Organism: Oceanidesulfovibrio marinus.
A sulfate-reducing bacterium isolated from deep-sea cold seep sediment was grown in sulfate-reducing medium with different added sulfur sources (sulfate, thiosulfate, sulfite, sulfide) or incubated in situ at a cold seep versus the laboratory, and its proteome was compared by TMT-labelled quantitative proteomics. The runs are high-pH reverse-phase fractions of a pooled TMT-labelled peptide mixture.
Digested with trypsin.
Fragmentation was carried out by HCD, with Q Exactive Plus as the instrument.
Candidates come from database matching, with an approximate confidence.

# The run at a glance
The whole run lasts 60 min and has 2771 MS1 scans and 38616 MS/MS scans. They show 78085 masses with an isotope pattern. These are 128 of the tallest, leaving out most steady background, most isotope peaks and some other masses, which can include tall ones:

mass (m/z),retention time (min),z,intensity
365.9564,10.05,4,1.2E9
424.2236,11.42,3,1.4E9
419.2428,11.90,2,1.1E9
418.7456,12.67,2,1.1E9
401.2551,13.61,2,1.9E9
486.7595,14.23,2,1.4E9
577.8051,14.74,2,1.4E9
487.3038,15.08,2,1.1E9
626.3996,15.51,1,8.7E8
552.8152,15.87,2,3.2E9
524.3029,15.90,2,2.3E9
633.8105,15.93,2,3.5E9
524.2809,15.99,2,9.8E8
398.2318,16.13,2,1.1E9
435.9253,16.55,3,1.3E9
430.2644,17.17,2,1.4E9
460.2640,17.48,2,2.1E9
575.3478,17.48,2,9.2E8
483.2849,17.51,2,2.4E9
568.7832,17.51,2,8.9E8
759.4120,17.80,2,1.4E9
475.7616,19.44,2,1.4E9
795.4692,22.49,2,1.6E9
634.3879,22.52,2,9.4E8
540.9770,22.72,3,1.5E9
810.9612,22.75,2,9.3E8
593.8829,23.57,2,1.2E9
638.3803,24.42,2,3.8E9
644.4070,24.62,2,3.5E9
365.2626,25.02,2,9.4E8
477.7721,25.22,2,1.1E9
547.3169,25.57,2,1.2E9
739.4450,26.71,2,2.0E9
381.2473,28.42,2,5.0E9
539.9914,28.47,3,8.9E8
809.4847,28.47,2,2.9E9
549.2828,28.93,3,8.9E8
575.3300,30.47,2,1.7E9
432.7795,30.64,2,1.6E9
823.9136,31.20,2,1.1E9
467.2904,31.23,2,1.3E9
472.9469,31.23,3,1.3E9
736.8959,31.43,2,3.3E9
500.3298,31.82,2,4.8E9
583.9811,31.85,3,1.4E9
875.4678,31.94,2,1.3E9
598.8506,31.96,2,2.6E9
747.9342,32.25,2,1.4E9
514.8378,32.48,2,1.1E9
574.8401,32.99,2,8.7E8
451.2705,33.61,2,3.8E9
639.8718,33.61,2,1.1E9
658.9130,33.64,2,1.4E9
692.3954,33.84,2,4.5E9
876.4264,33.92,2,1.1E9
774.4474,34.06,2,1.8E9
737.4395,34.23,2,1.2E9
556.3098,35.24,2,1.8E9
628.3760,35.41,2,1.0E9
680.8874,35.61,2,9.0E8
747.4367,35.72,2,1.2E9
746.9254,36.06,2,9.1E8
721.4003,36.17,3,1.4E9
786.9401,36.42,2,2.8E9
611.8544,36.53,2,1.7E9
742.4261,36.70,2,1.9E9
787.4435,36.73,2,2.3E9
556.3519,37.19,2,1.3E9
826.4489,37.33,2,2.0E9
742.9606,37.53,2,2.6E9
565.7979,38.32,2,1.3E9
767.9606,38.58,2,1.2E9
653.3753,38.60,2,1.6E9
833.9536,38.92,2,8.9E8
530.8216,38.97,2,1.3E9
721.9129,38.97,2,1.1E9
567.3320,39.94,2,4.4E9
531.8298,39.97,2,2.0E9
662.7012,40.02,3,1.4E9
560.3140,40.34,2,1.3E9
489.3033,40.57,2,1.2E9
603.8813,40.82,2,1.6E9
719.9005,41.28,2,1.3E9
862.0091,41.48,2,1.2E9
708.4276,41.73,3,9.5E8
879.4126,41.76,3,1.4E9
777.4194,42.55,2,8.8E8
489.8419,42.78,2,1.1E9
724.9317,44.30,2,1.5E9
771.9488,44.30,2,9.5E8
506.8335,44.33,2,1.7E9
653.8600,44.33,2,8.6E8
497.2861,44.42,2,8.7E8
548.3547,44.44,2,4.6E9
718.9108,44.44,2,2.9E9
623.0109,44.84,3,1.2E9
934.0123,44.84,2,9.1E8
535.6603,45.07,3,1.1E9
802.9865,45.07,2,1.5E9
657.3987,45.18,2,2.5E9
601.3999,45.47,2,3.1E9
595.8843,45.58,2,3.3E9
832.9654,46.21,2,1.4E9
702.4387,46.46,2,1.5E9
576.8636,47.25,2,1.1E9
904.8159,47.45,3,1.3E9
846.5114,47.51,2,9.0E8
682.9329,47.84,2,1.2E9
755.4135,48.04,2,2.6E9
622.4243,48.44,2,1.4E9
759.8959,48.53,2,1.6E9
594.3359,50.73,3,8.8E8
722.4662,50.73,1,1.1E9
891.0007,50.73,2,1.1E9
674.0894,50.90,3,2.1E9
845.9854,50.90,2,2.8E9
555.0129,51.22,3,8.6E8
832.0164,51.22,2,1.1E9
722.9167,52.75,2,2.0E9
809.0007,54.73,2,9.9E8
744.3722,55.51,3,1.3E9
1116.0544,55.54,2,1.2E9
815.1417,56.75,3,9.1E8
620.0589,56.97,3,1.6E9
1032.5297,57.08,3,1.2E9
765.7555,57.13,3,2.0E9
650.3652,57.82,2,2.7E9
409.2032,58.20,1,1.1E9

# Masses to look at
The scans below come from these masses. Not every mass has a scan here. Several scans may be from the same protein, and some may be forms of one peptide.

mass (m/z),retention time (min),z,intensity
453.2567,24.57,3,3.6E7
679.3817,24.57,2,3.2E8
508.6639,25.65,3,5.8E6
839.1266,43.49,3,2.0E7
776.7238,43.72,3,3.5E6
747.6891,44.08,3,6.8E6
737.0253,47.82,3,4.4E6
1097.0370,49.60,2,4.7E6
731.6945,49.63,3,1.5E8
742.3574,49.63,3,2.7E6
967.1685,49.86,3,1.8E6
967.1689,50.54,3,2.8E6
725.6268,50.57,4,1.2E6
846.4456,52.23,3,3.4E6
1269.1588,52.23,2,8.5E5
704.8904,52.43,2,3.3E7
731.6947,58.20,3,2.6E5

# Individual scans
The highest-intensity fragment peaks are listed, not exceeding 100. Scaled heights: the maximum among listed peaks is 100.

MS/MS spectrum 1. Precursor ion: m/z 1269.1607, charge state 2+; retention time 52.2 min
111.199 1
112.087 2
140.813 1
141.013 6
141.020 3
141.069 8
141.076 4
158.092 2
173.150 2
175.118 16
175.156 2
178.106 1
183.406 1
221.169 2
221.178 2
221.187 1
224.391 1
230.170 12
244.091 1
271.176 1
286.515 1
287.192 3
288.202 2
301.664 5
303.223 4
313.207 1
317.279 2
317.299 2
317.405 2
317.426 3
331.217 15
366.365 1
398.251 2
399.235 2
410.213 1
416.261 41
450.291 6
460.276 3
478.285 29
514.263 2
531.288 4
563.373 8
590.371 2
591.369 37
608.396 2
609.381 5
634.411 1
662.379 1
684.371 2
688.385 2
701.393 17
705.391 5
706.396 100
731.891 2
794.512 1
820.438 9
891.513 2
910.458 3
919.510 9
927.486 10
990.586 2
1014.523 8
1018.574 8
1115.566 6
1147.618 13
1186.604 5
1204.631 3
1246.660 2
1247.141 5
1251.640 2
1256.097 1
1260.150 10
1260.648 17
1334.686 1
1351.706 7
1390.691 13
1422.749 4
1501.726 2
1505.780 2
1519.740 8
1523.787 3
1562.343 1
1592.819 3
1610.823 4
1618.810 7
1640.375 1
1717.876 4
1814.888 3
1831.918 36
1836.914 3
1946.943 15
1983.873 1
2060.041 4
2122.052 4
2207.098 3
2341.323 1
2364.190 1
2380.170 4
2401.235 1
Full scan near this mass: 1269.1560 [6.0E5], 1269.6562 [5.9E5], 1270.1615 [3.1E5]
Interpreted peaks:
imm R-NH3 112.087
y_1-NH3+ 158.092
y_1+ 175.118
tag ion 230.170
internal DQ 244.091
y_2-NH3+ 271.176
y_2+ 288.202
a_1+ 303.223
b_1+ 331.217
y_3-H2O+ 398.251
y_3-NH3+ 399.235
y_3+ 416.261
a_2+ 450.291
b_2-H2O+ 460.276
b_2+ 478.285
y_4-NH3+ 514.263
y_4+ 531.288
a_3+ 563.373
b_3+ 591.369
y_6-NH3+ 684.371
b_4-H2O+ 688.385
y_6+ 701.393
b_4+ 706.396
b_5+ 820.438
a_6+ 891.513
y_8-NH3+ 910.458
b_6+ 919.510
y_8+ 927.486
a_7+ 990.586
y_9+ 1014.523
b_7+ 1018.574
y_10+ 1115.566
b_8+ 1147.618
y_11+ 1186.604
b_9+ 1204.631
precursor-H2O++ 1260.150
precursor-NH3++ 1260.648
b_10-NH3+ 1334.686
b_10+ 1351.706
y_13+ 1390.691
b_11+ 1422.749
y_14-H2O+ 1501.726
b_12-H2O+ 1505.780
y_14+ 1519.740
b_12+ 1523.787
b_13-H2O+ 1592.819
b_13+ 1610.823
y_15+ 1618.810
y_16+ 1717.876
y_17-NH3+ 1814.888
y_17+ 1831.918
b_15+ 1836.914
y_18+ 1946.943
y_19+ 2060.041
b_18+ 2122.052
y_20+ 2207.098
Candidate sequences:
#1 [TMT6plex]-TFIN[Deamidated]NVVEGFATSPEGIDQLR (prob. 99%)
From: Phosphoenolpyruvate synthase (DQK91_06945, A0A6P1ZK04)

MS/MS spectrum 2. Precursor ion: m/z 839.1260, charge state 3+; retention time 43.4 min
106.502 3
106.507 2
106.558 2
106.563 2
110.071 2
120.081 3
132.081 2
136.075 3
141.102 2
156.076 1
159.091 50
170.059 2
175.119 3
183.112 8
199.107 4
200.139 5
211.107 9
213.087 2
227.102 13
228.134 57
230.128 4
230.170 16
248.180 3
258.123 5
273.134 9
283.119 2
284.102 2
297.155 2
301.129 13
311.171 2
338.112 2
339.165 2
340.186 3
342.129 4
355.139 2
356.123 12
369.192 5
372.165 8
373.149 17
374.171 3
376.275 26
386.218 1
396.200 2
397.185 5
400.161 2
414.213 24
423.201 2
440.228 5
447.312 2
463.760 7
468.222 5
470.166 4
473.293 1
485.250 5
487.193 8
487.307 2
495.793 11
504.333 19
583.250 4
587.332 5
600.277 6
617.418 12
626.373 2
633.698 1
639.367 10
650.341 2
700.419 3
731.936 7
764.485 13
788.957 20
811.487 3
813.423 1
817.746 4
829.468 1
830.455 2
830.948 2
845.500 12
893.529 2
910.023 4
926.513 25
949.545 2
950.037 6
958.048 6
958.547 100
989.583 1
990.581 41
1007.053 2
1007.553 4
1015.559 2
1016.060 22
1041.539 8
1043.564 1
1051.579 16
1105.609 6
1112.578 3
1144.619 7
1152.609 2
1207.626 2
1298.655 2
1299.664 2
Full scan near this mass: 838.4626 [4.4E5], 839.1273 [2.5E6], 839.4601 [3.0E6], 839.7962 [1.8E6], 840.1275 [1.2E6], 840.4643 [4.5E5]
Interpreted peaks:
imm F 120.081
imm W 159.091
internal PE-CO 199.107
a_2+ 200.139
b_2-NH3+ 211.107
internal DP 213.087
internal PE 227.102
b_2+ 228.134
internal WA-CO 230.128
tag ion 230.170
internal WA 258.123
internal NW-CO 273.134
internal NW 301.129
internal PEI 340.186
internal DPE 342.129
internal NWA 372.165
internal WAD 373.149
internal PEF 374.171
y_1+ 376.275
a_3+ 386.218
b_3-H2O+ 396.200
b_3-NH3+ 397.185
b_3+ 414.213
b_4-NH3+ 468.222
internal K[TMT6plex]D 473.293
b_4+ 485.250
internal NWAD 487.193
y_2-NH3+ 487.307
y_6++ 495.793
y_2+ 504.333
b_5-NH3+ 583.250
internal NK[TMT6plex]D 587.332
b_5+ 600.277
y_3+ 617.418
internal INK[TMT6plex]D 700.419
y_8++ 731.936
y_4+ 764.485
y_9++ 788.957
internal PEINK[TMT6plex] 811.487
y_10++ 845.500
y_5+ 893.529
y_11++ 910.023
internal PEINK[TMT6plex]D 926.513
y_12-H2O++ 949.545
y_12-NH3++ 950.037
y_12++ 958.547
y_6+ 990.581
y_13-H2O++ 1007.053
y_13-NH3++ 1007.553
y_13++ 1016.060
y_14++ 1051.579
y_7+ 1105.609
y_15++ 1144.619
Candidate sequences:
#1 INWADPEINK[TMT6plex]DPEFLQK[TMT6plex] (prob. 99%)
From: Phosphoenolpyruvate synthase (DQK91_06945, A0A6P1ZK04)

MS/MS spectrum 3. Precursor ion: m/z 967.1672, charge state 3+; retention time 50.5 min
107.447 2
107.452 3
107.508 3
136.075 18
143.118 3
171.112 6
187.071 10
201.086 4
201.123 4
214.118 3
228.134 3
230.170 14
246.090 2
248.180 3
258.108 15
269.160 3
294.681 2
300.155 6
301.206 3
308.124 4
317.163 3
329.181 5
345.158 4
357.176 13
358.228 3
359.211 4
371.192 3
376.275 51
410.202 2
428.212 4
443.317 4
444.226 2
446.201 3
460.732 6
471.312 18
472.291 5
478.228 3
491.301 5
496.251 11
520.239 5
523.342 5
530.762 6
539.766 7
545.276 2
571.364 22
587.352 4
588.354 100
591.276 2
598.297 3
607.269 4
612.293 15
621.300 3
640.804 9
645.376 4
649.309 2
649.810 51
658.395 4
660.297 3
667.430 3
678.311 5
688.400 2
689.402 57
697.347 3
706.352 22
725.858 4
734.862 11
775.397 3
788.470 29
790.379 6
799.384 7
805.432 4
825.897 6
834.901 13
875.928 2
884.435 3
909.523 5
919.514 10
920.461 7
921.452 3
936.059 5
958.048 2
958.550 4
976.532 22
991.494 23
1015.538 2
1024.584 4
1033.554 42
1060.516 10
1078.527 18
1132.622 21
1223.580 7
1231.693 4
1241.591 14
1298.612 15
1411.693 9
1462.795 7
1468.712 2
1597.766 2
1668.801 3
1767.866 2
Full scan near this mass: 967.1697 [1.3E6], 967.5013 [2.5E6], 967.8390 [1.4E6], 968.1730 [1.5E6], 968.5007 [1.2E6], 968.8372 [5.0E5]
Interpreted peaks:
imm Y 136.075
internal GL-CO 143.118
internal GL 171.112
internal DA 187.071
internal EA 201.086
internal VT 201.123
internal VGG 214.118
internal GLG 228.134
tag ion 230.170
internal GGM 246.090
internal GEA 258.108
y_3++ 294.681
internal LGE 300.155
internal SYG 308.124
internal VGGM 345.158
internal GLGE 357.176
b_1+ 359.211
internal LGEA 371.192
y_1+ 376.275
b_2+ 472.291
y_2+ 491.301
b_3+ 571.364
y_3+ 588.354
b_4+ 658.395
y_4+ 689.402
y_5+ 788.470
b_5+ 805.432
y_6+ 919.514
b_6+ 920.461
y_7+ 976.532
b_7+ 991.494
y_8-H2O+ 1015.538
y_8+ 1033.554
b_8-H2O+ 1060.516
b_8+ 1078.527
y_9+ 1132.622
b_9-H2O+ 1223.580
y_10+ 1231.693
b_9+ 1241.591
b_10+ 1298.612
b_11+ 1411.693
b_12+ 1468.712
b_13+ 1597.766
b_14+ 1668.801
b_15+ 1767.866
Candidate sequences:
#1 [TMT6plex]-ELVSM[Oxidation]DASYGLGEAVVGGMVTPDK[TMT6plex] (prob. 99%)
From: Phosphoenolpyruvate synthase (DQK91_06945, A0A6P1ZK04)

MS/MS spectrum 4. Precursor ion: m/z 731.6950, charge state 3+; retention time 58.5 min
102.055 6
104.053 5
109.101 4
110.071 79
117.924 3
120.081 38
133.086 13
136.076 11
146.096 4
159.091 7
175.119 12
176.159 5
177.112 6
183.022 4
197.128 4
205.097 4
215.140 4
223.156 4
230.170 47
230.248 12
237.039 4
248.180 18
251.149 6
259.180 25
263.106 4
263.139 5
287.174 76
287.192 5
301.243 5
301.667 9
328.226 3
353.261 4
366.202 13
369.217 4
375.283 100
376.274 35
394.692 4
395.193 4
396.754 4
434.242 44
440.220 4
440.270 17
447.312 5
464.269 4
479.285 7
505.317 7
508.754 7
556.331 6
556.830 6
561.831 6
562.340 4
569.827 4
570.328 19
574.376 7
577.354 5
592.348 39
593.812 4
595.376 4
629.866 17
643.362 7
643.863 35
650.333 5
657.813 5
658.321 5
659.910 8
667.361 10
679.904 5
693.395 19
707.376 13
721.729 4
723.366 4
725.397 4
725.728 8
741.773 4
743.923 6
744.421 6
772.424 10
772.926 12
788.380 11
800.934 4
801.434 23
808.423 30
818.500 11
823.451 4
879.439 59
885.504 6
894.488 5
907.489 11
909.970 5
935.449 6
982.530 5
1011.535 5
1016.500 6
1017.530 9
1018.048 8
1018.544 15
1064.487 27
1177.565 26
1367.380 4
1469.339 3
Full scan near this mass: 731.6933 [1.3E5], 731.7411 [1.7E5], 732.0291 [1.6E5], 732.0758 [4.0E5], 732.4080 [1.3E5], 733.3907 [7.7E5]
Interpreted peaks:
imm E 102.055
imm M 104.053
imm H 110.071
imm F 120.081
imm W 159.091
y_1+ 175.119
tag ion 230.170
y_7++ 440.220
y_8++ 508.754
y_5-NH3+ 650.333
b_8++ 657.813
b_8++ M+1 658.321
y_5+ 667.361
b_4+ 788.380
y_7+ 879.439
b_5+ 935.449
y_8+ 1016.500
b_6+ 1064.487
b_7+ 1177.565
Candidate sequences:
#1 [TMT6plex]-WNEEFELHPDTIFMR (prob. 98%)
From: Phosphoenolpyruvate synthase (DQK91_06945, A0A6P1ZK04)

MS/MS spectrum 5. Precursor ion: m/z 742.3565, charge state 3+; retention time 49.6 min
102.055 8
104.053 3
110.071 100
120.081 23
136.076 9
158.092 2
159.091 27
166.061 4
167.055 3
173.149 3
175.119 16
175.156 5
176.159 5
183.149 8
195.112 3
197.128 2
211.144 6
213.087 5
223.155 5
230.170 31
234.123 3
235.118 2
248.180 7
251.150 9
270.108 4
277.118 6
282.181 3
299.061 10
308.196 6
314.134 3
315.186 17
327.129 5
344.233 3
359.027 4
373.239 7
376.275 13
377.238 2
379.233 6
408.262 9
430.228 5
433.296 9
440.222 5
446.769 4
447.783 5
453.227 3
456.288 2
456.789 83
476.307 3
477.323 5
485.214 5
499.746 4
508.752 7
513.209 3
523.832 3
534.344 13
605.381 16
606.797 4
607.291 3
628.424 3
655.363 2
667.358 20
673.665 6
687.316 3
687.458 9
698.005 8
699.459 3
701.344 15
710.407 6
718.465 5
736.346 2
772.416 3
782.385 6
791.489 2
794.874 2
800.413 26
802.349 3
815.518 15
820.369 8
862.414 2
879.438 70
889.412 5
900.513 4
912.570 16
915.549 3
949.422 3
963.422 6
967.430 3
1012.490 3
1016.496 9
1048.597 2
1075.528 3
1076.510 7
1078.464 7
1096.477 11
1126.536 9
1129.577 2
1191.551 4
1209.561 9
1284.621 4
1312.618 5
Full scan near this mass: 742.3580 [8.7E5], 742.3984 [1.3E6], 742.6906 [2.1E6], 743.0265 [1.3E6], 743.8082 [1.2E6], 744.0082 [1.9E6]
Relative to scan 4, this peptide measures about 31.98 Da heavier. The peaks in common include that scan's y_1+, y_5+, y_7+, y_7++, y_8+ and y_8++. Moved by the same mass: that scan's b_4+ to 820.369, b_5+ to 967.430, b_6+ to 1096.477, b_7+ to 1209.561.
Interpreted peaks:
imm E 102.055
imm M 104.053
imm H 110.071
imm F 120.081
y_1-NH3+ 158.092
imm W 159.091
y_1+ 175.119
tag ion 230.170
internal PDT 314.134
y_7++ 440.222
y_3+ 453.227
y_8-H2O++ 499.746
y_8++ 508.752
y_5+ 667.358
precursor-H2O+++ 736.346
y_6+ 782.385
b_4-H2O+ 802.349
b_4+ 820.369
y_7-NH3+ 862.414
y_7+ 879.438
y_14++ 889.412
b_5-H2O+ 949.422
b_5+ 967.430
y_8+ 1016.496
b_6-H2O+ 1078.464
b_6+ 1096.477
y_9+ 1129.577
b_7-H2O+ 1191.551
b_7+ 1209.561
Candidate sequences:
#1 [TMT6plex]-W[Dioxidation]NEEFELHPDTIFMR (prob. 90%)
From: Phosphoenolpyruvate synthase (DQK91_06945, A0A6P1ZK04)

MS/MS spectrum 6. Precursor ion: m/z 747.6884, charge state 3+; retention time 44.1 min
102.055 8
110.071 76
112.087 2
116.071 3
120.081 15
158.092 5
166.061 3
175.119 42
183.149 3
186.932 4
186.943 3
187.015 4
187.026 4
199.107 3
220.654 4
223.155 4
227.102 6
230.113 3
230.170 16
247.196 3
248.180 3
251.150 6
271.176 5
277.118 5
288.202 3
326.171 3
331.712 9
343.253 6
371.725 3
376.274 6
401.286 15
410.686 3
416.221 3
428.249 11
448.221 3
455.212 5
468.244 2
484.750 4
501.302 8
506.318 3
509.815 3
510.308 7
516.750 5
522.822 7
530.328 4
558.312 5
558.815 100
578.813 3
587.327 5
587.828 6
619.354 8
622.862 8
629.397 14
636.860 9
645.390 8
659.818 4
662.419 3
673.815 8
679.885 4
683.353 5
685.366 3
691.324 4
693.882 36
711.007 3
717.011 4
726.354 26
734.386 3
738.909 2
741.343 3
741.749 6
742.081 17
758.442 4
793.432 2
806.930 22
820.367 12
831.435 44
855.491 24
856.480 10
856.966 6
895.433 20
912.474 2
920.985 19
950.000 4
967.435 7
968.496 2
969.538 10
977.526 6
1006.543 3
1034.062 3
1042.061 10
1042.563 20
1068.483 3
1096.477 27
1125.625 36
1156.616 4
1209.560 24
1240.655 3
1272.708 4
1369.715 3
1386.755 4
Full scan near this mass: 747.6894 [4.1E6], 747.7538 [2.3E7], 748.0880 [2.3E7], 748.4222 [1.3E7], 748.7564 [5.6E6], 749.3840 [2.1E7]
Against scan 5, this peptide measures about 16.00 Da heavier. Shared peaks include that scan's b_4+, b_5+, b_6+, b_7+ and y_1+. Shifted by that mass, divided by the ion's charge: that scan's y_5+ to 683.353, y_7+ to 895.433, y_7++ to 448.221, y_8++ to 516.750.
Interpreted peaks:
imm E 102.055
imm H 110.071
imm R-NH3 112.087
imm F 120.081
y_1-NH3+ 158.092
y_1+ 175.119
tag ion 230.170
y_7-CH4SO++ 416.221
y_7++ 448.221
y_8-CH4SO++ 484.750
y_8++ 516.750
y_5-CH4SO+ 619.354
b_8++ 673.815
y_5+ 683.353
b_3+ 691.324
precursor-CH4SO+++ 726.354
y_6-CH4SO+ 734.386
b_4+ 820.367
y_7-CH4SO+ 831.435
y_7+ 895.433
b_5+ 967.435
y_8-CH4SO+ 968.496
a_6+ 1068.483
b_6+ 1096.477
b_7+ 1209.560
Candidate sequences:
#1 [TMT6plex]-W[Dioxidation]NEEFELHPDTIFM[Oxidation]R (prob. 85%)
From: Phosphoenolpyruvate synthase (DQK91_06945, A0A6P1ZK04)

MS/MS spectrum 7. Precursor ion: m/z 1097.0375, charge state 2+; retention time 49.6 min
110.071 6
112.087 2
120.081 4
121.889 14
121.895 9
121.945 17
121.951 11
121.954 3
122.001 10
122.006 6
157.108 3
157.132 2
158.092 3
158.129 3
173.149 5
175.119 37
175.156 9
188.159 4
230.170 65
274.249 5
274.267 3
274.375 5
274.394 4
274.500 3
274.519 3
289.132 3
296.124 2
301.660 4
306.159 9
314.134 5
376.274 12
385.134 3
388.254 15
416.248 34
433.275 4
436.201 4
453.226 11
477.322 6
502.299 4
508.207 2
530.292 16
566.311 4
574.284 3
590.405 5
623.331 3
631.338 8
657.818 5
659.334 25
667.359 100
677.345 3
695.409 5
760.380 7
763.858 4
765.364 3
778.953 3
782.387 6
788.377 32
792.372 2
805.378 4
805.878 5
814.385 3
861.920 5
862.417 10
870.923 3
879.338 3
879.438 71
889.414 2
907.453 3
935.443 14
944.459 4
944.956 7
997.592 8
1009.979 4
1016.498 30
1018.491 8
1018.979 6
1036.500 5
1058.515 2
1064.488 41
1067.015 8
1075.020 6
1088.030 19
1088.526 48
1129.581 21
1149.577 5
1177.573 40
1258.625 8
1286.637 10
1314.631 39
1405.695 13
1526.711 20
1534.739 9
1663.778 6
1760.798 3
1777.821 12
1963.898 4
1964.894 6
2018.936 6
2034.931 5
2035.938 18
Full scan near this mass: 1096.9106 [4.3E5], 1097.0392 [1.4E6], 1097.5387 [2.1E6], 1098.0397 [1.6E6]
Same neutral mass as scan 4, in a different charge state, but 9 min earlier. Recurring here: scan 4's b_5+, b_6+, b_7+, b_8++, y_1+, y_5+, y_7+ and y_8+.
Interpreted peaks:
imm H 110.071
imm R-NH3 112.087
imm F 120.081
y_1-H2O+ 157.108
y_1-NH3+ 158.092
y_1+ 175.119
tag ion 230.170
y_2-NH3+ 289.132
internal PDT-H2O 296.124
y_2+ 306.159
internal PDT 314.134
a_1+ 388.254
b_1+ 416.248
y_3-NH3+ 436.201
y_3+ 453.226
a_2+ 502.299
b_2+ 530.292
y_4+ 566.311
internal PDTIF 574.284
a_3+ 631.338
b_8++ 657.818
b_3+ 659.334
y_5+ 667.359
a_4+ 760.380
b_10++ 763.858
y_6-NH3+ 765.364
y_6+ 782.387
b_4+ 788.377
b_11-H2O++ 805.378
b_11-H2O++ M+1 805.878
b_11++ 814.385
b_12-H2O++ 861.920
y_7-NH3+ 862.417
b_12++ 870.923
y_7+ 879.438
y_14++ 889.414
a_5+ 907.453
b_5+ 935.443
b_13++ 944.459
b_13++ M+1 944.956
b_14++ 1009.979
y_8+ 1016.498
a_6+ 1036.500
b_6+ 1064.488
precursor-H2O++ 1088.030
precursor-NH3++ 1088.526
y_9+ 1129.581
a_7+ 1149.577
b_7+ 1177.573
y_10+ 1258.625
a_8+ 1286.637
b_8+ 1314.631
y_11+ 1405.695
b_10+ 1526.711
y_12+ 1534.739
y_13+ 1663.778
y_14-NH3+ 1760.798
y_14+ 1777.821
b_14+ 2018.936
Candidate sequences:
#1 [TMT6plex]-WNEEFELHPDTIFMR (prob. 99%)
From: Phosphoenolpyruvate synthase (DQK91_06945, A0A6P1ZK04)

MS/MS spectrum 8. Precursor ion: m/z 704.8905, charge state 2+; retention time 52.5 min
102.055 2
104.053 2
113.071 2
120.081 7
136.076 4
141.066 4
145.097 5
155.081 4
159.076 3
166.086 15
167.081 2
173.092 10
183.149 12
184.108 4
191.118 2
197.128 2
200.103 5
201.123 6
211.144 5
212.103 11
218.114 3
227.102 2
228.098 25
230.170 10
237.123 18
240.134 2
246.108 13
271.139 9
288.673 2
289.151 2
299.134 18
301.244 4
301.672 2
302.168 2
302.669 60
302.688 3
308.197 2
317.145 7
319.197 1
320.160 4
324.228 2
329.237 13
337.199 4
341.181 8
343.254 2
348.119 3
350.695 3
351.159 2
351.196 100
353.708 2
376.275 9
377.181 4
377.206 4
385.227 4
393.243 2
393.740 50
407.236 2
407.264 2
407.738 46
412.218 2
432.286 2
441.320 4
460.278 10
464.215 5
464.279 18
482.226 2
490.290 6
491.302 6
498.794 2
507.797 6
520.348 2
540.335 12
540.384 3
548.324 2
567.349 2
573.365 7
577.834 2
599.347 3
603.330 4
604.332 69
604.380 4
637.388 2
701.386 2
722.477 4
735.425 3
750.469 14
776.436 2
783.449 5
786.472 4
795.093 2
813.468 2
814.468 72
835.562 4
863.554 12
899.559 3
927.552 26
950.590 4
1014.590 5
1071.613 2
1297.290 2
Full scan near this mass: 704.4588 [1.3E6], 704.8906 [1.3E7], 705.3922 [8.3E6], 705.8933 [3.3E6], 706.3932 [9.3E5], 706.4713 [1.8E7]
Interpreted peaks:
imm M 104.053
imm F 120.081
y_1+ 166.086
internal SGT-H2O 228.098
tag ion 230.170
y_2+ 237.123
internal SGT 246.108
internal SGTA 317.145
y_3-H2O+ 320.160
internal PLI 324.228
y_4-H2O+ 377.181
b_1+ 377.206
y_5-H2O+ 464.215
y_5+ 482.226
b_2+ 490.290
b_3-CH4SO+ 540.335
b_3+ 604.332
b_4-CH4SO+ 637.388
b_4+ 701.386
b_5-CH4SO+ 750.469
a_5+ 786.472
b_5+ 814.468
b_6-CH4SO+ 863.554
a_6+ 899.559
b_6+ 927.552
b_7-CH4SO+ 950.590
b_7+ 1014.590
b_8+ 1071.613
Candidate sequences:
#1 [TMT6plex]-M[Oxidation]INPLISGTAF (prob. 99%)
From: Phosphoenolpyruvate synthase (DQK91_06945, A0A6P1ZK04)

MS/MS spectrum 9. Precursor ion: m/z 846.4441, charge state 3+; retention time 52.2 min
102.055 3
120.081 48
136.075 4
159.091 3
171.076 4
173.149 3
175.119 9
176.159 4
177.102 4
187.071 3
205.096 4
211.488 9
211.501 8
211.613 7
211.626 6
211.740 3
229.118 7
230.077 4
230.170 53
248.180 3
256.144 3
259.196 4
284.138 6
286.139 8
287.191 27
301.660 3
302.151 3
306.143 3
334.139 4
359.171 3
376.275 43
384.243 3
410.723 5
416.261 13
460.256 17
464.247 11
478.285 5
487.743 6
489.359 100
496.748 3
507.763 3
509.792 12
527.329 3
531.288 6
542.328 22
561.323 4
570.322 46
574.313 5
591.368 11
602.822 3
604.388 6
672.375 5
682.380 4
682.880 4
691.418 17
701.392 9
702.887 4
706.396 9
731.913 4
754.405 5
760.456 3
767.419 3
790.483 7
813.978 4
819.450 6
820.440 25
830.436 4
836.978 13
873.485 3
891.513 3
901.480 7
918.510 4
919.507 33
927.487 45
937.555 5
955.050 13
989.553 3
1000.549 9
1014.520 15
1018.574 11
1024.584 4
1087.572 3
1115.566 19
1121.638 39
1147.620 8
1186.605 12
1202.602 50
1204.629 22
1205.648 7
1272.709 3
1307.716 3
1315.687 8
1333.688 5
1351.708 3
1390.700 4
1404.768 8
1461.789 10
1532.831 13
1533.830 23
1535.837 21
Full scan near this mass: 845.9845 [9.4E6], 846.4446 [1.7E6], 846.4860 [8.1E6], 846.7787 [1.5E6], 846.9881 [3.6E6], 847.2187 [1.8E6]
The same neutral mass as scan 1, at another charge and at about the same time. The peaks in common include that scan's y_3+, y_4+, y_6+, y_8+, y_9+, y_10+, y_11+ and y_13+.
Interpreted peaks:
imm E 102.055
imm F 120.081
y_1+ 175.119
tag ion 230.170
internal VEG 286.139
internal EGF 334.139
y_3+ 416.261
y_8++ 464.247
b_2+ 478.285
y_9++ 507.763
y_4+ 531.288
b_3+ 591.368
y_6+ 701.392
b_4+ 706.396
b_5+ 820.440
y_7+ 830.436
a_6+ 891.513
b_6+ 919.507
y_8+ 927.487
y_9+ 1014.520
b_7+ 1018.574
y_10+ 1115.566
b_8+ 1147.620
y_11+ 1186.605
b_9+ 1204.629
b_10+ 1351.708
y_13+ 1390.700
Candidate sequences:
#1 [TMT6plex]-TFIN[Deamidated]NVVEGFATSPEGIDQLR (prob. 95%)
From: Phosphoenolpyruvate synthase (DQK91_06945, A0A6P1ZK04)

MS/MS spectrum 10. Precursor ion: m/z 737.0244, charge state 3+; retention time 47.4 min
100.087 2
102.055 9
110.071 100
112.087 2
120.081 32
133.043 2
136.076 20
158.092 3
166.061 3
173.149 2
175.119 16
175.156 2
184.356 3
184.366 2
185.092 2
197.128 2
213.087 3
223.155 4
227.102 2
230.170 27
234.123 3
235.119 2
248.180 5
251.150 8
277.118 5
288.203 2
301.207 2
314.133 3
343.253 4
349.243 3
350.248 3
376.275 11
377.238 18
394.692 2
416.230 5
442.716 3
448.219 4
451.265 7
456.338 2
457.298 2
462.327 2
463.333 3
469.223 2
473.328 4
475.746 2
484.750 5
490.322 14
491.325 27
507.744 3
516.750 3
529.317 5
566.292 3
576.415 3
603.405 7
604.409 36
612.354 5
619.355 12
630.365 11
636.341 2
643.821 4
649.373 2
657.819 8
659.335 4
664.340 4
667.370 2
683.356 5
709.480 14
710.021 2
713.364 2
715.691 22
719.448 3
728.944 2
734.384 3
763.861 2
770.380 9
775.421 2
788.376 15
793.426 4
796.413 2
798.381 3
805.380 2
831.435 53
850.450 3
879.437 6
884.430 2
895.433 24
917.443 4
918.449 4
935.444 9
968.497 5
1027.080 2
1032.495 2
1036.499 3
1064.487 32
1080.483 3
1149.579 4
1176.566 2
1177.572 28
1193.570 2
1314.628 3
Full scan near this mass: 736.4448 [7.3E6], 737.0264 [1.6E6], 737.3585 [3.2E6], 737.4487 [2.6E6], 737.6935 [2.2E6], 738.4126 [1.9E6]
Compared with scan 4, the neutral mass is about 15.99 Da heavier. Shared peaks include scan 4's b_4+, b_5+, b_6+, b_7+, b_8++ and y_1+. Moved by the same mass, divided by the ion's charge: that scan's y_5+ to 683.356, y_7+ to 895.433, y_7++ to 448.219, y_8+ to 1032.495, y_8++ to 516.750.
Interpreted peaks:
imm E 102.055
imm H 110.071
imm R-NH3 112.087
imm F 120.081
y_1-NH3+ 158.092
y_1+ 175.119
internal PD-CO 185.092
internal PD 213.087
internal LH-CO 223.155
tag ion 230.170
internal HP 235.119
internal LH 251.150
internal EF 277.118
internal PDT 314.133
y_7++ 448.219
y_3+ 469.223
y_8-CH4SO++ 484.750
y_8-H2O++ 507.744
y_8++ 516.750
y_5-CH4SO+ 619.355
b_8++ 657.819
b_3+ 659.335
y_5+ 683.356
precursor-CH4SO+++ 715.691
y_6-CH4SO+ 734.384
b_10++ 763.861
b_4+ 788.376
y_6+ 798.381
b_11-H2O++ 805.380
y_7-CH4SO+ 831.435
y_7+ 895.433
b_5-H2O+ 917.443
b_5-H2O+ M+1 918.449
b_5+ 935.444
y_8-CH4SO+ 968.497
y_8+ 1032.495
a_6+ 1036.499
b_6+ 1064.487
a_7+ 1149.579
b_7+ 1177.572
b_8+ 1314.628
Candidate sequences:
#1 [TMT6plex]-WNEEFELHPDTIFM[Oxidation]R (prob. 99%)
From: Phosphoenolpyruvate synthase (DQK91_06945, A0A6P1ZK04)

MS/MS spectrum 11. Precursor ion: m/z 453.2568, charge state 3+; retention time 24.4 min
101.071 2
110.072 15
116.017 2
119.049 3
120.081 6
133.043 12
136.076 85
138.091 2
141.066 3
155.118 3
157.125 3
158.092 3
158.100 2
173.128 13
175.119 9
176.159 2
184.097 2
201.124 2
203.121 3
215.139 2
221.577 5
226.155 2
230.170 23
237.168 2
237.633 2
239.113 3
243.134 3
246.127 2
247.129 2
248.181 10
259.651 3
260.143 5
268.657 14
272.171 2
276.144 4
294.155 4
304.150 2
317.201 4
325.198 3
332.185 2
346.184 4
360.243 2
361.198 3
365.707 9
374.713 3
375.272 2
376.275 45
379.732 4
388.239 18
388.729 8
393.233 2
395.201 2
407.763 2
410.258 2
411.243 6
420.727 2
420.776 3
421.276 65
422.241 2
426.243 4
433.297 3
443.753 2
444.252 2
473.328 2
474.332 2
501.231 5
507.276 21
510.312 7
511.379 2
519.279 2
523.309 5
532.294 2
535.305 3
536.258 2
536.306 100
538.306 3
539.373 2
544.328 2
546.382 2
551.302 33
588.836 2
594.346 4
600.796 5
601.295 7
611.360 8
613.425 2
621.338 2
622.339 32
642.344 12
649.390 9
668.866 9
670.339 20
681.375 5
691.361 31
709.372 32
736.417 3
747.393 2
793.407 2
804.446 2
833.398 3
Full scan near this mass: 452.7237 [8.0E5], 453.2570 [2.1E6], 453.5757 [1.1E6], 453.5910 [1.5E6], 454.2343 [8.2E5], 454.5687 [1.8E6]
Interpreted peaks:
imm C(cam) 133.043
imm Y 136.076
internal SI-CO 173.128
internal SI 201.124
tag ion 230.170
y_2-NH3++ 260.143
y_2++ 268.657
b_1+ 317.201
y_3++ 325.198
a_2+ 360.243
y_1+ 376.275
b_2+ 388.239
y_2-NH3+ 519.279
a_3+ 523.309
y_2+ 536.306
b_3+ 551.302
a_4+ 594.346
b_4+ 622.339
y_3+ 649.390
a_5+ 681.375
b_5-H2O+ 691.361
b_5+ 709.372
y_4+ 736.417
b_6-H2O+ 804.446
Candidate sequences:
#1 [TMT6plex]-SAYASIC[Carbamidomethyl]K[TMT6plex] (prob. 99%)
From: Phosphoenolpyruvate synthase (DQK91_06945, A0A6P1ZK04)

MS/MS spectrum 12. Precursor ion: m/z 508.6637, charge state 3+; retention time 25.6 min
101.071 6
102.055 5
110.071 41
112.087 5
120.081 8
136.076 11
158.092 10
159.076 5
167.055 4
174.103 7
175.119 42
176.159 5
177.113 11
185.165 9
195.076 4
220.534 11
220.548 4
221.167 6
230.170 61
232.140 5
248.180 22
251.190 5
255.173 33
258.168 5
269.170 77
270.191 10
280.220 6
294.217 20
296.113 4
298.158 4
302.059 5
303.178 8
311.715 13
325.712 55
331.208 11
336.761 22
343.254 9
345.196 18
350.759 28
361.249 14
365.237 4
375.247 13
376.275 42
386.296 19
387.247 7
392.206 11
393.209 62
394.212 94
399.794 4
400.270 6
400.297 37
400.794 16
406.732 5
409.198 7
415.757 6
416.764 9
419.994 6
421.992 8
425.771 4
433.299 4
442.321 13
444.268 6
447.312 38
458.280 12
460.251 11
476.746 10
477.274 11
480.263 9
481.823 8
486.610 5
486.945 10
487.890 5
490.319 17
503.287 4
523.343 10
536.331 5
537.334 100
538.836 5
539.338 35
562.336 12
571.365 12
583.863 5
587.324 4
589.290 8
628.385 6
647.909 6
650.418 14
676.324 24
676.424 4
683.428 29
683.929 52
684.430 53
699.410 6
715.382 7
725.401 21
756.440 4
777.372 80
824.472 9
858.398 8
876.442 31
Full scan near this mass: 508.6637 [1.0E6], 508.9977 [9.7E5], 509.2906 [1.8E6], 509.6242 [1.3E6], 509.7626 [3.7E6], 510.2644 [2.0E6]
Interpreted peaks:
imm Y 136.076
tag ion 230.170
b_1++ 294.217
b_2++ 350.759
y_1+ 376.275
b_3++ 400.297
y_2+ 447.312
b_4++ 481.823
b_5++ 539.338
y_3+ 562.336
y_4+ 725.401
y_5+ 824.472
Candidate sequences:
#1 [TMT6plex]-K[TMT6plex]IVYDAK[TMT6plex] (prob. 99%)
From: Phosphoenolpyruvate synthase (DQK91_06945, A0A6P1ZK04)

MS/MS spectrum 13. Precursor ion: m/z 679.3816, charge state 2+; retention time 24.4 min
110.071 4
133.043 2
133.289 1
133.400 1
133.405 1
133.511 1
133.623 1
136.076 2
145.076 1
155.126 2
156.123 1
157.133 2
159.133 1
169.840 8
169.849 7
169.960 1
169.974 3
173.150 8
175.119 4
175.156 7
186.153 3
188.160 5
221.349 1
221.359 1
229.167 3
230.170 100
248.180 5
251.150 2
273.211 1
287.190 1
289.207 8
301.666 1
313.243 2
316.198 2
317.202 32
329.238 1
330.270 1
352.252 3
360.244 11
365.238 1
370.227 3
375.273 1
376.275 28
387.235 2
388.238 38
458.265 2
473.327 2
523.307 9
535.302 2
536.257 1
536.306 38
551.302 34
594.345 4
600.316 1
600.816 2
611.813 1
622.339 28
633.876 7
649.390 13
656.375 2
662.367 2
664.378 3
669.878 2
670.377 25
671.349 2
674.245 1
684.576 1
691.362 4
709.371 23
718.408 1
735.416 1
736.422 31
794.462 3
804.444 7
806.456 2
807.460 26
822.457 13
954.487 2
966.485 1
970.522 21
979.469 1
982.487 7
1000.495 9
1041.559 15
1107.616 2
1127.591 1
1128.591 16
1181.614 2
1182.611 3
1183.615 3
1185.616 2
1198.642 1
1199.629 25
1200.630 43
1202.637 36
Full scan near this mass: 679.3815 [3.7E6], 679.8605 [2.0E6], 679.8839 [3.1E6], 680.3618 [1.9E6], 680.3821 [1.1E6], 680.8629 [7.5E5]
The same neutral mass as scan 11, at another charge and at about the same time. Shared peaks include scan 11's b_2+, b_3+, b_4+, b_5+, y_1+, y_2+, y_3+ and y_4+.
Interpreted peaks:
imm C(cam) 133.043
imm Y 136.076
tag ion 230.170
a_1+ 289.207
b_1+ 317.202
a_2+ 360.244
b_2-H2O+ 370.227
y_1+ 376.275
b_2+ 388.238
a_3+ 523.307
y_2+ 536.306
b_3+ 551.302
a_4+ 594.345
b_4+ 622.339
y_3+ 649.390
precursor-H2O++ 670.377
b_5-H2O+ 691.362
b_5+ 709.371
y_4-H2O+ 718.408
y_4+ 736.422
a_6+ 794.462
b_6-H2O+ 804.444
y_5+ 807.460
b_6+ 822.457
a_7+ 954.487
y_6+ 970.522
b_7+ 982.487
y_7+ 1041.559
Candidate sequences:
#1 [TMT6plex]-SAYASIC[Carbamidomethyl]K[TMT6plex] (prob. 99%)
From: Phosphoenolpyruvate synthase (DQK91_06945, A0A6P1ZK04)

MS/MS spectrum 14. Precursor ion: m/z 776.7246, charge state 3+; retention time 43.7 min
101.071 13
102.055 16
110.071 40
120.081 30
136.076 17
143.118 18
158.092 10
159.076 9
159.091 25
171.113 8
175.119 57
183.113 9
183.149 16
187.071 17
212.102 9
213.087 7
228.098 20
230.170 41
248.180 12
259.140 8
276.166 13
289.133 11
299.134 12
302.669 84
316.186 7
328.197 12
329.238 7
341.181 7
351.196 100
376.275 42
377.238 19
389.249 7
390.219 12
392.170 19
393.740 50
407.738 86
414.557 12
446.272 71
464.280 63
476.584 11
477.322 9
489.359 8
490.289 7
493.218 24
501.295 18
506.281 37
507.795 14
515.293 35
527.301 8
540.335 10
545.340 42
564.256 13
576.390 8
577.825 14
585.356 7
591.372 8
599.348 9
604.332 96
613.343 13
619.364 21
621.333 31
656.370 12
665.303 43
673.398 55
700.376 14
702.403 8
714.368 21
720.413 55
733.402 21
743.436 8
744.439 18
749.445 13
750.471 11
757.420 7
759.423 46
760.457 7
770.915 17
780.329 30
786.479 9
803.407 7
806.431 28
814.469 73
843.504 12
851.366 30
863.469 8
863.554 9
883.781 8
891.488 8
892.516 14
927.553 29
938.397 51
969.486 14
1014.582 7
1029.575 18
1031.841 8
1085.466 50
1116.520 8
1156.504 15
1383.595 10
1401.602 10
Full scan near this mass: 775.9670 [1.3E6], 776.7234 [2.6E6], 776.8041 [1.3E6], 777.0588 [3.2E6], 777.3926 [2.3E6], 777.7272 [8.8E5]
Against scan 8, this peptide measures about 919.39 Da heavier. The peaks in common include that scan's b_2+, b_3+, b_5+, b_6+ and b_7+. Moved by the same mass: that scan's y_1+ to 1085.466 (y_10+ here), y_2+ to 1156.504 (y_11+ here), y_5+ to 1401.602 (y_14+ here).
Interpreted peaks:
imm F 120.081
y_1-NH3+ 158.092
y_1+ 175.119
tag ion 230.170
y_3+ 392.170
b_2+ 490.289
y_4+ 493.218
b_3-CH4SO+ 540.335
y_5+ 564.256
b_3+ 604.332
y_6+ 665.303
b_5-CH4SO+ 750.471
y_7+ 780.329
b_5+ 814.469
y_8+ 851.366
b_6-CH4SO+ 863.554
b_6+ 927.553
y_9+ 938.397
b_7+ 1014.582
y_10+ 1085.466
y_11+ 1156.504
y_14-H2O+ 1383.595
y_14+ 1401.602
Candidate sequences:
#1 [TMT6plex]-M[Oxidation]INPLISGTAFSADTATGC[Carbamidomethyl]R (prob. 99%)
From: Phosphoenolpyruvate synthase (DQK91_06945, A0A6P1ZK04)

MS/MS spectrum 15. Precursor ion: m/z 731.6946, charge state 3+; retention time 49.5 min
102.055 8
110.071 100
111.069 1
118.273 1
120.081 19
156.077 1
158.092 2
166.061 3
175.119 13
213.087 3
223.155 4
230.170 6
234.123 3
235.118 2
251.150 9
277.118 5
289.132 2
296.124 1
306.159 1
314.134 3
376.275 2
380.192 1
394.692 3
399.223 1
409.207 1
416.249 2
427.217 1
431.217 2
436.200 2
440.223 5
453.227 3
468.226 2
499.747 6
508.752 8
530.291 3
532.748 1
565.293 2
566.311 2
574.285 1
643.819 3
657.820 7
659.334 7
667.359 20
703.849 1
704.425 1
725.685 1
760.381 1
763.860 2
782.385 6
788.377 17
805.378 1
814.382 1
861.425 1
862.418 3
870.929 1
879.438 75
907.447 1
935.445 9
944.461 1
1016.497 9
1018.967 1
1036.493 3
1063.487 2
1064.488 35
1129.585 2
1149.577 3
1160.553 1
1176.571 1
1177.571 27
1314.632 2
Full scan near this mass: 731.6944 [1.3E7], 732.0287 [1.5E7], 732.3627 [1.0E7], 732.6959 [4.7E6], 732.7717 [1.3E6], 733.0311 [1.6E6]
The same precursor as scan 4, but 9 min earlier. The peaks in common include scan 4's b_7+, b_8++, y_1+, y_5+, y_7+, y_7++, y_8+ and y_8++.
Interpreted peaks:
imm E 102.055
imm H 110.071
imm F 120.081
y_1-NH3+ 158.092
y_1+ 175.119
internal PD 213.087
internal LH-CO 223.155
tag ion 230.170
internal HP 235.118
internal LH 251.150
internal EF 277.118
y_2-NH3+ 289.132
internal PDT-H2O 296.124
y_2+ 306.159
internal PDT 314.134
internal ELH 380.192
b_1+ 416.249
internal PDTI 427.217
y_7-H2O++ 431.217
y_3-NH3+ 436.200
y_7++ 440.223
y_3+ 453.227
y_8-H2O++ 499.747
y_8++ 508.752
b_2+ 530.291
y_9++ 565.293
y_4+ 566.311
internal PDTIF 574.285
b_8++ 657.820
b_3+ 659.334
y_5+ 667.359
precursor-H2O+++ 725.685
a_4+ 760.381
b_10++ 763.860
y_6+ 782.385
b_4+ 788.377
b_11-H2O++ 805.378
b_11++ 814.382
y_7-H2O+ 861.425
y_7-NH3+ 862.418
b_12++ 870.929
y_7+ 879.438
a_5+ 907.447
b_5+ 935.445
b_13++ 944.461
y_8+ 1016.497
a_6+ 1036.493
b_6+ 1064.488
y_9+ 1129.585
a_7+ 1149.577
b_7-NH3+ 1160.553
b_7+ 1177.571
b_8+ 1314.632
Candidate sequences:
#1 [TMT6plex]-WNEEFELHPDTIFMR (prob. 99%)
From: Phosphoenolpyruvate synthase (DQK91_06945, A0A6P1ZK04)

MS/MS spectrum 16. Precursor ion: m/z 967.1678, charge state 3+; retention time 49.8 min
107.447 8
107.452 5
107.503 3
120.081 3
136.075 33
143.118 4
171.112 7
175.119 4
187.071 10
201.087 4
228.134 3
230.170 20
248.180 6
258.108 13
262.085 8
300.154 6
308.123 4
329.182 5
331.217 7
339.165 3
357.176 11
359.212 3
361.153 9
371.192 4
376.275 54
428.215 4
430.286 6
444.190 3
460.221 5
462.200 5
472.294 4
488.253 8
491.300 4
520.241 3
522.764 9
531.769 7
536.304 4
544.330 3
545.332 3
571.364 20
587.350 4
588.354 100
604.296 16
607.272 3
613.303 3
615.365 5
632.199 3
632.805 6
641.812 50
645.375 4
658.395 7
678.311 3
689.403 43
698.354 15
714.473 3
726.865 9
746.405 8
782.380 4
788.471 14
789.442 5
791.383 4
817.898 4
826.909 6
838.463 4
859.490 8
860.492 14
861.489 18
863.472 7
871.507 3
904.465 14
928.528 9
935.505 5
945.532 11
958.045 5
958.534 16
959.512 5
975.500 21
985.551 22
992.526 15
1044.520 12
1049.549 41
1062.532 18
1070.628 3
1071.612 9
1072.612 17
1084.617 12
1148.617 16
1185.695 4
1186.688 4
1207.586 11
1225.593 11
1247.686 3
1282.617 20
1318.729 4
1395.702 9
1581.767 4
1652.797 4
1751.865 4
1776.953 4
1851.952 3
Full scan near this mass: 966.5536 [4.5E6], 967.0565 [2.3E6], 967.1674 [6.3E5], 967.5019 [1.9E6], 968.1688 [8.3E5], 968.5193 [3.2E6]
Same precursor as scan 3. A modification may sit on another residue here, which would move the fragments between the two sites. Recurring here: that scan's b_2+, b_3+, b_4+, y_1+, y_2+, y_3+, y_4+ and y_5+.
Interpreted peaks:
imm Y 136.075
internal GL-CO 143.118
internal GL 171.112
internal DA 187.071
internal EA 201.087
internal GLG 228.134
tag ion 230.170
internal GEA 258.108
internal GGM[Oxidation] 262.085
internal LGE 300.154
internal SYG 308.123
a_1+ 331.217
internal GLGE 357.176
b_1+ 359.212
internal VGGM[Oxidation] 361.153
internal LGEA 371.192
y_1+ 376.275
b_2+ 472.294
y_7-NH3++ 488.253
y_2+ 491.300
b_3+ 571.364
y_3+ 588.354
b_4+ 658.395
y_4+ 689.403
y_5+ 788.471
b_5+ 789.442
y_6-CH4SO+ 871.507
b_6+ 904.465
y_7-CH4SO+ 928.528
y_6+ 935.505
b_7+ 975.500
y_8-CH4SO+ 985.551
y_7+ 992.526
b_8-H2O+ 1044.520
y_8+ 1049.549
b_8+ 1062.532
y_9-CH4SO+ 1084.617
y_9+ 1148.617
b_9-H2O+ 1207.586
b_9+ 1225.593
y_10+ 1247.686
b_10+ 1282.617
y_11+ 1318.729
b_11+ 1395.702
b_13+ 1581.767
b_14+ 1652.797
b_15+ 1751.865
Candidate sequences:
#1 [TMT6plex]-ELVSMDASYGLGEAVVGGM[Oxidation]VTPDK[TMT6plex] (prob. 99%)
From: Phosphoenolpyruvate synthase (DQK91_06945, A0A6P1ZK04)

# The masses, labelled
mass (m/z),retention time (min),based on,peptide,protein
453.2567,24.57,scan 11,[TMT6plex]-SAYASIC[Carbamidomethyl]K[TMT6plex],Phosphoenolpyruvate synthase (A0A6P1ZK04)
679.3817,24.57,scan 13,[TMT6plex]-SAYASIC[Carbamidomethyl]K[TMT6plex],Phosphoenolpyruvate synthase (A0A6P1ZK04)
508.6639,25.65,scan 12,[TMT6plex]-K[TMT6plex]IVYDAK[TMT6plex],Phosphoenolpyruvate synthase (A0A6P1ZK04)
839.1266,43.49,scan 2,INWADPEINK[TMT6plex]DPEFLQK[TMT6plex],Phosphoenolpyruvate synthase (A0A6P1ZK04)
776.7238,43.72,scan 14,[TMT6plex]-M[Oxidation]INPLISGTAFSADTATGC[Carbamidomethyl]R,Phosphoenolpyruvate synthase (A0A6P1ZK04)
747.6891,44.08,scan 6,[TMT6plex]-W[Dioxidation]NEEFELHPDTIFM[Oxidation]R,Phosphoenolpyruvate synthase (A0A6P1ZK04)
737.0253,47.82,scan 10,[TMT6plex]-WNEEFELHPDTIFM[Oxidation]R,Phosphoenolpyruvate synthase (A0A6P1ZK04)
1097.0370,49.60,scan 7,[TMT6plex]-WNEEFELHPDTIFMR,Phosphoenolpyruvate synthase (A0A6P1ZK04)
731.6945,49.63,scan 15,[TMT6plex]-WNEEFELHPDTIFMR,Phosphoenolpyruvate synthase (A0A6P1ZK04)
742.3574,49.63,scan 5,[TMT6plex]-W[Dioxidation]NEEFELHPDTIFMR,Phosphoenolpyruvate synthase (A0A6P1ZK04)
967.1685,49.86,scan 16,[TMT6plex]-ELVSMDASYGLGEAVVGGM[Oxidation]VTPDK[TMT6plex],Phosphoenolpyruvate synthase (A0A6P1ZK04)
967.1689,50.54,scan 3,[TMT6plex]-ELVSM[Oxidation]DASYGLGEAVVGGMVTPDK[TMT6plex],Phosphoenolpyruvate synthase (A0A6P1ZK04)
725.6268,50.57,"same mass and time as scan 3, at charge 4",[TMT6plex]-ELVSM[Oxidation]DASYGLGEAVVGGMVTPDK[TMT6plex],Phosphoenolpyruvate synthase (A0A6P1ZK04)
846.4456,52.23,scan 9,[TMT6plex]-TFIN[Deamidated]NVVEGFATSPEGIDQLR,Phosphoenolpyruvate synthase (A0A6P1ZK04)
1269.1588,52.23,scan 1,[TMT6plex]-TFIN[Deamidated]NVVEGFATSPEGIDQLR,Phosphoenolpyruvate synthase (A0A6P1ZK04)
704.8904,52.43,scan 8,[TMT6plex]-M[Oxidation]INPLISGTAF,Phosphoenolpyruvate synthase (A0A6P1ZK04)
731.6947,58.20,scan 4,[TMT6plex]-WNEEFELHPDTIFMR,Phosphoenolpyruvate synthase (A0A6P1ZK04)

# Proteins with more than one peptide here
- Scans 1, 2, 3, 4, 5, 6, 7, 8, 9, 10, 11, 12, 13, 14, 15 and 16: 8 peptides of Phosphoenolpyruvate synthase (DQK91_06945, A0A6P1ZK04). These scans cover residues 107-123, 150-170, 195-202, 304-323, 329-352, 375-381 and 446-460 of its 1201 residues.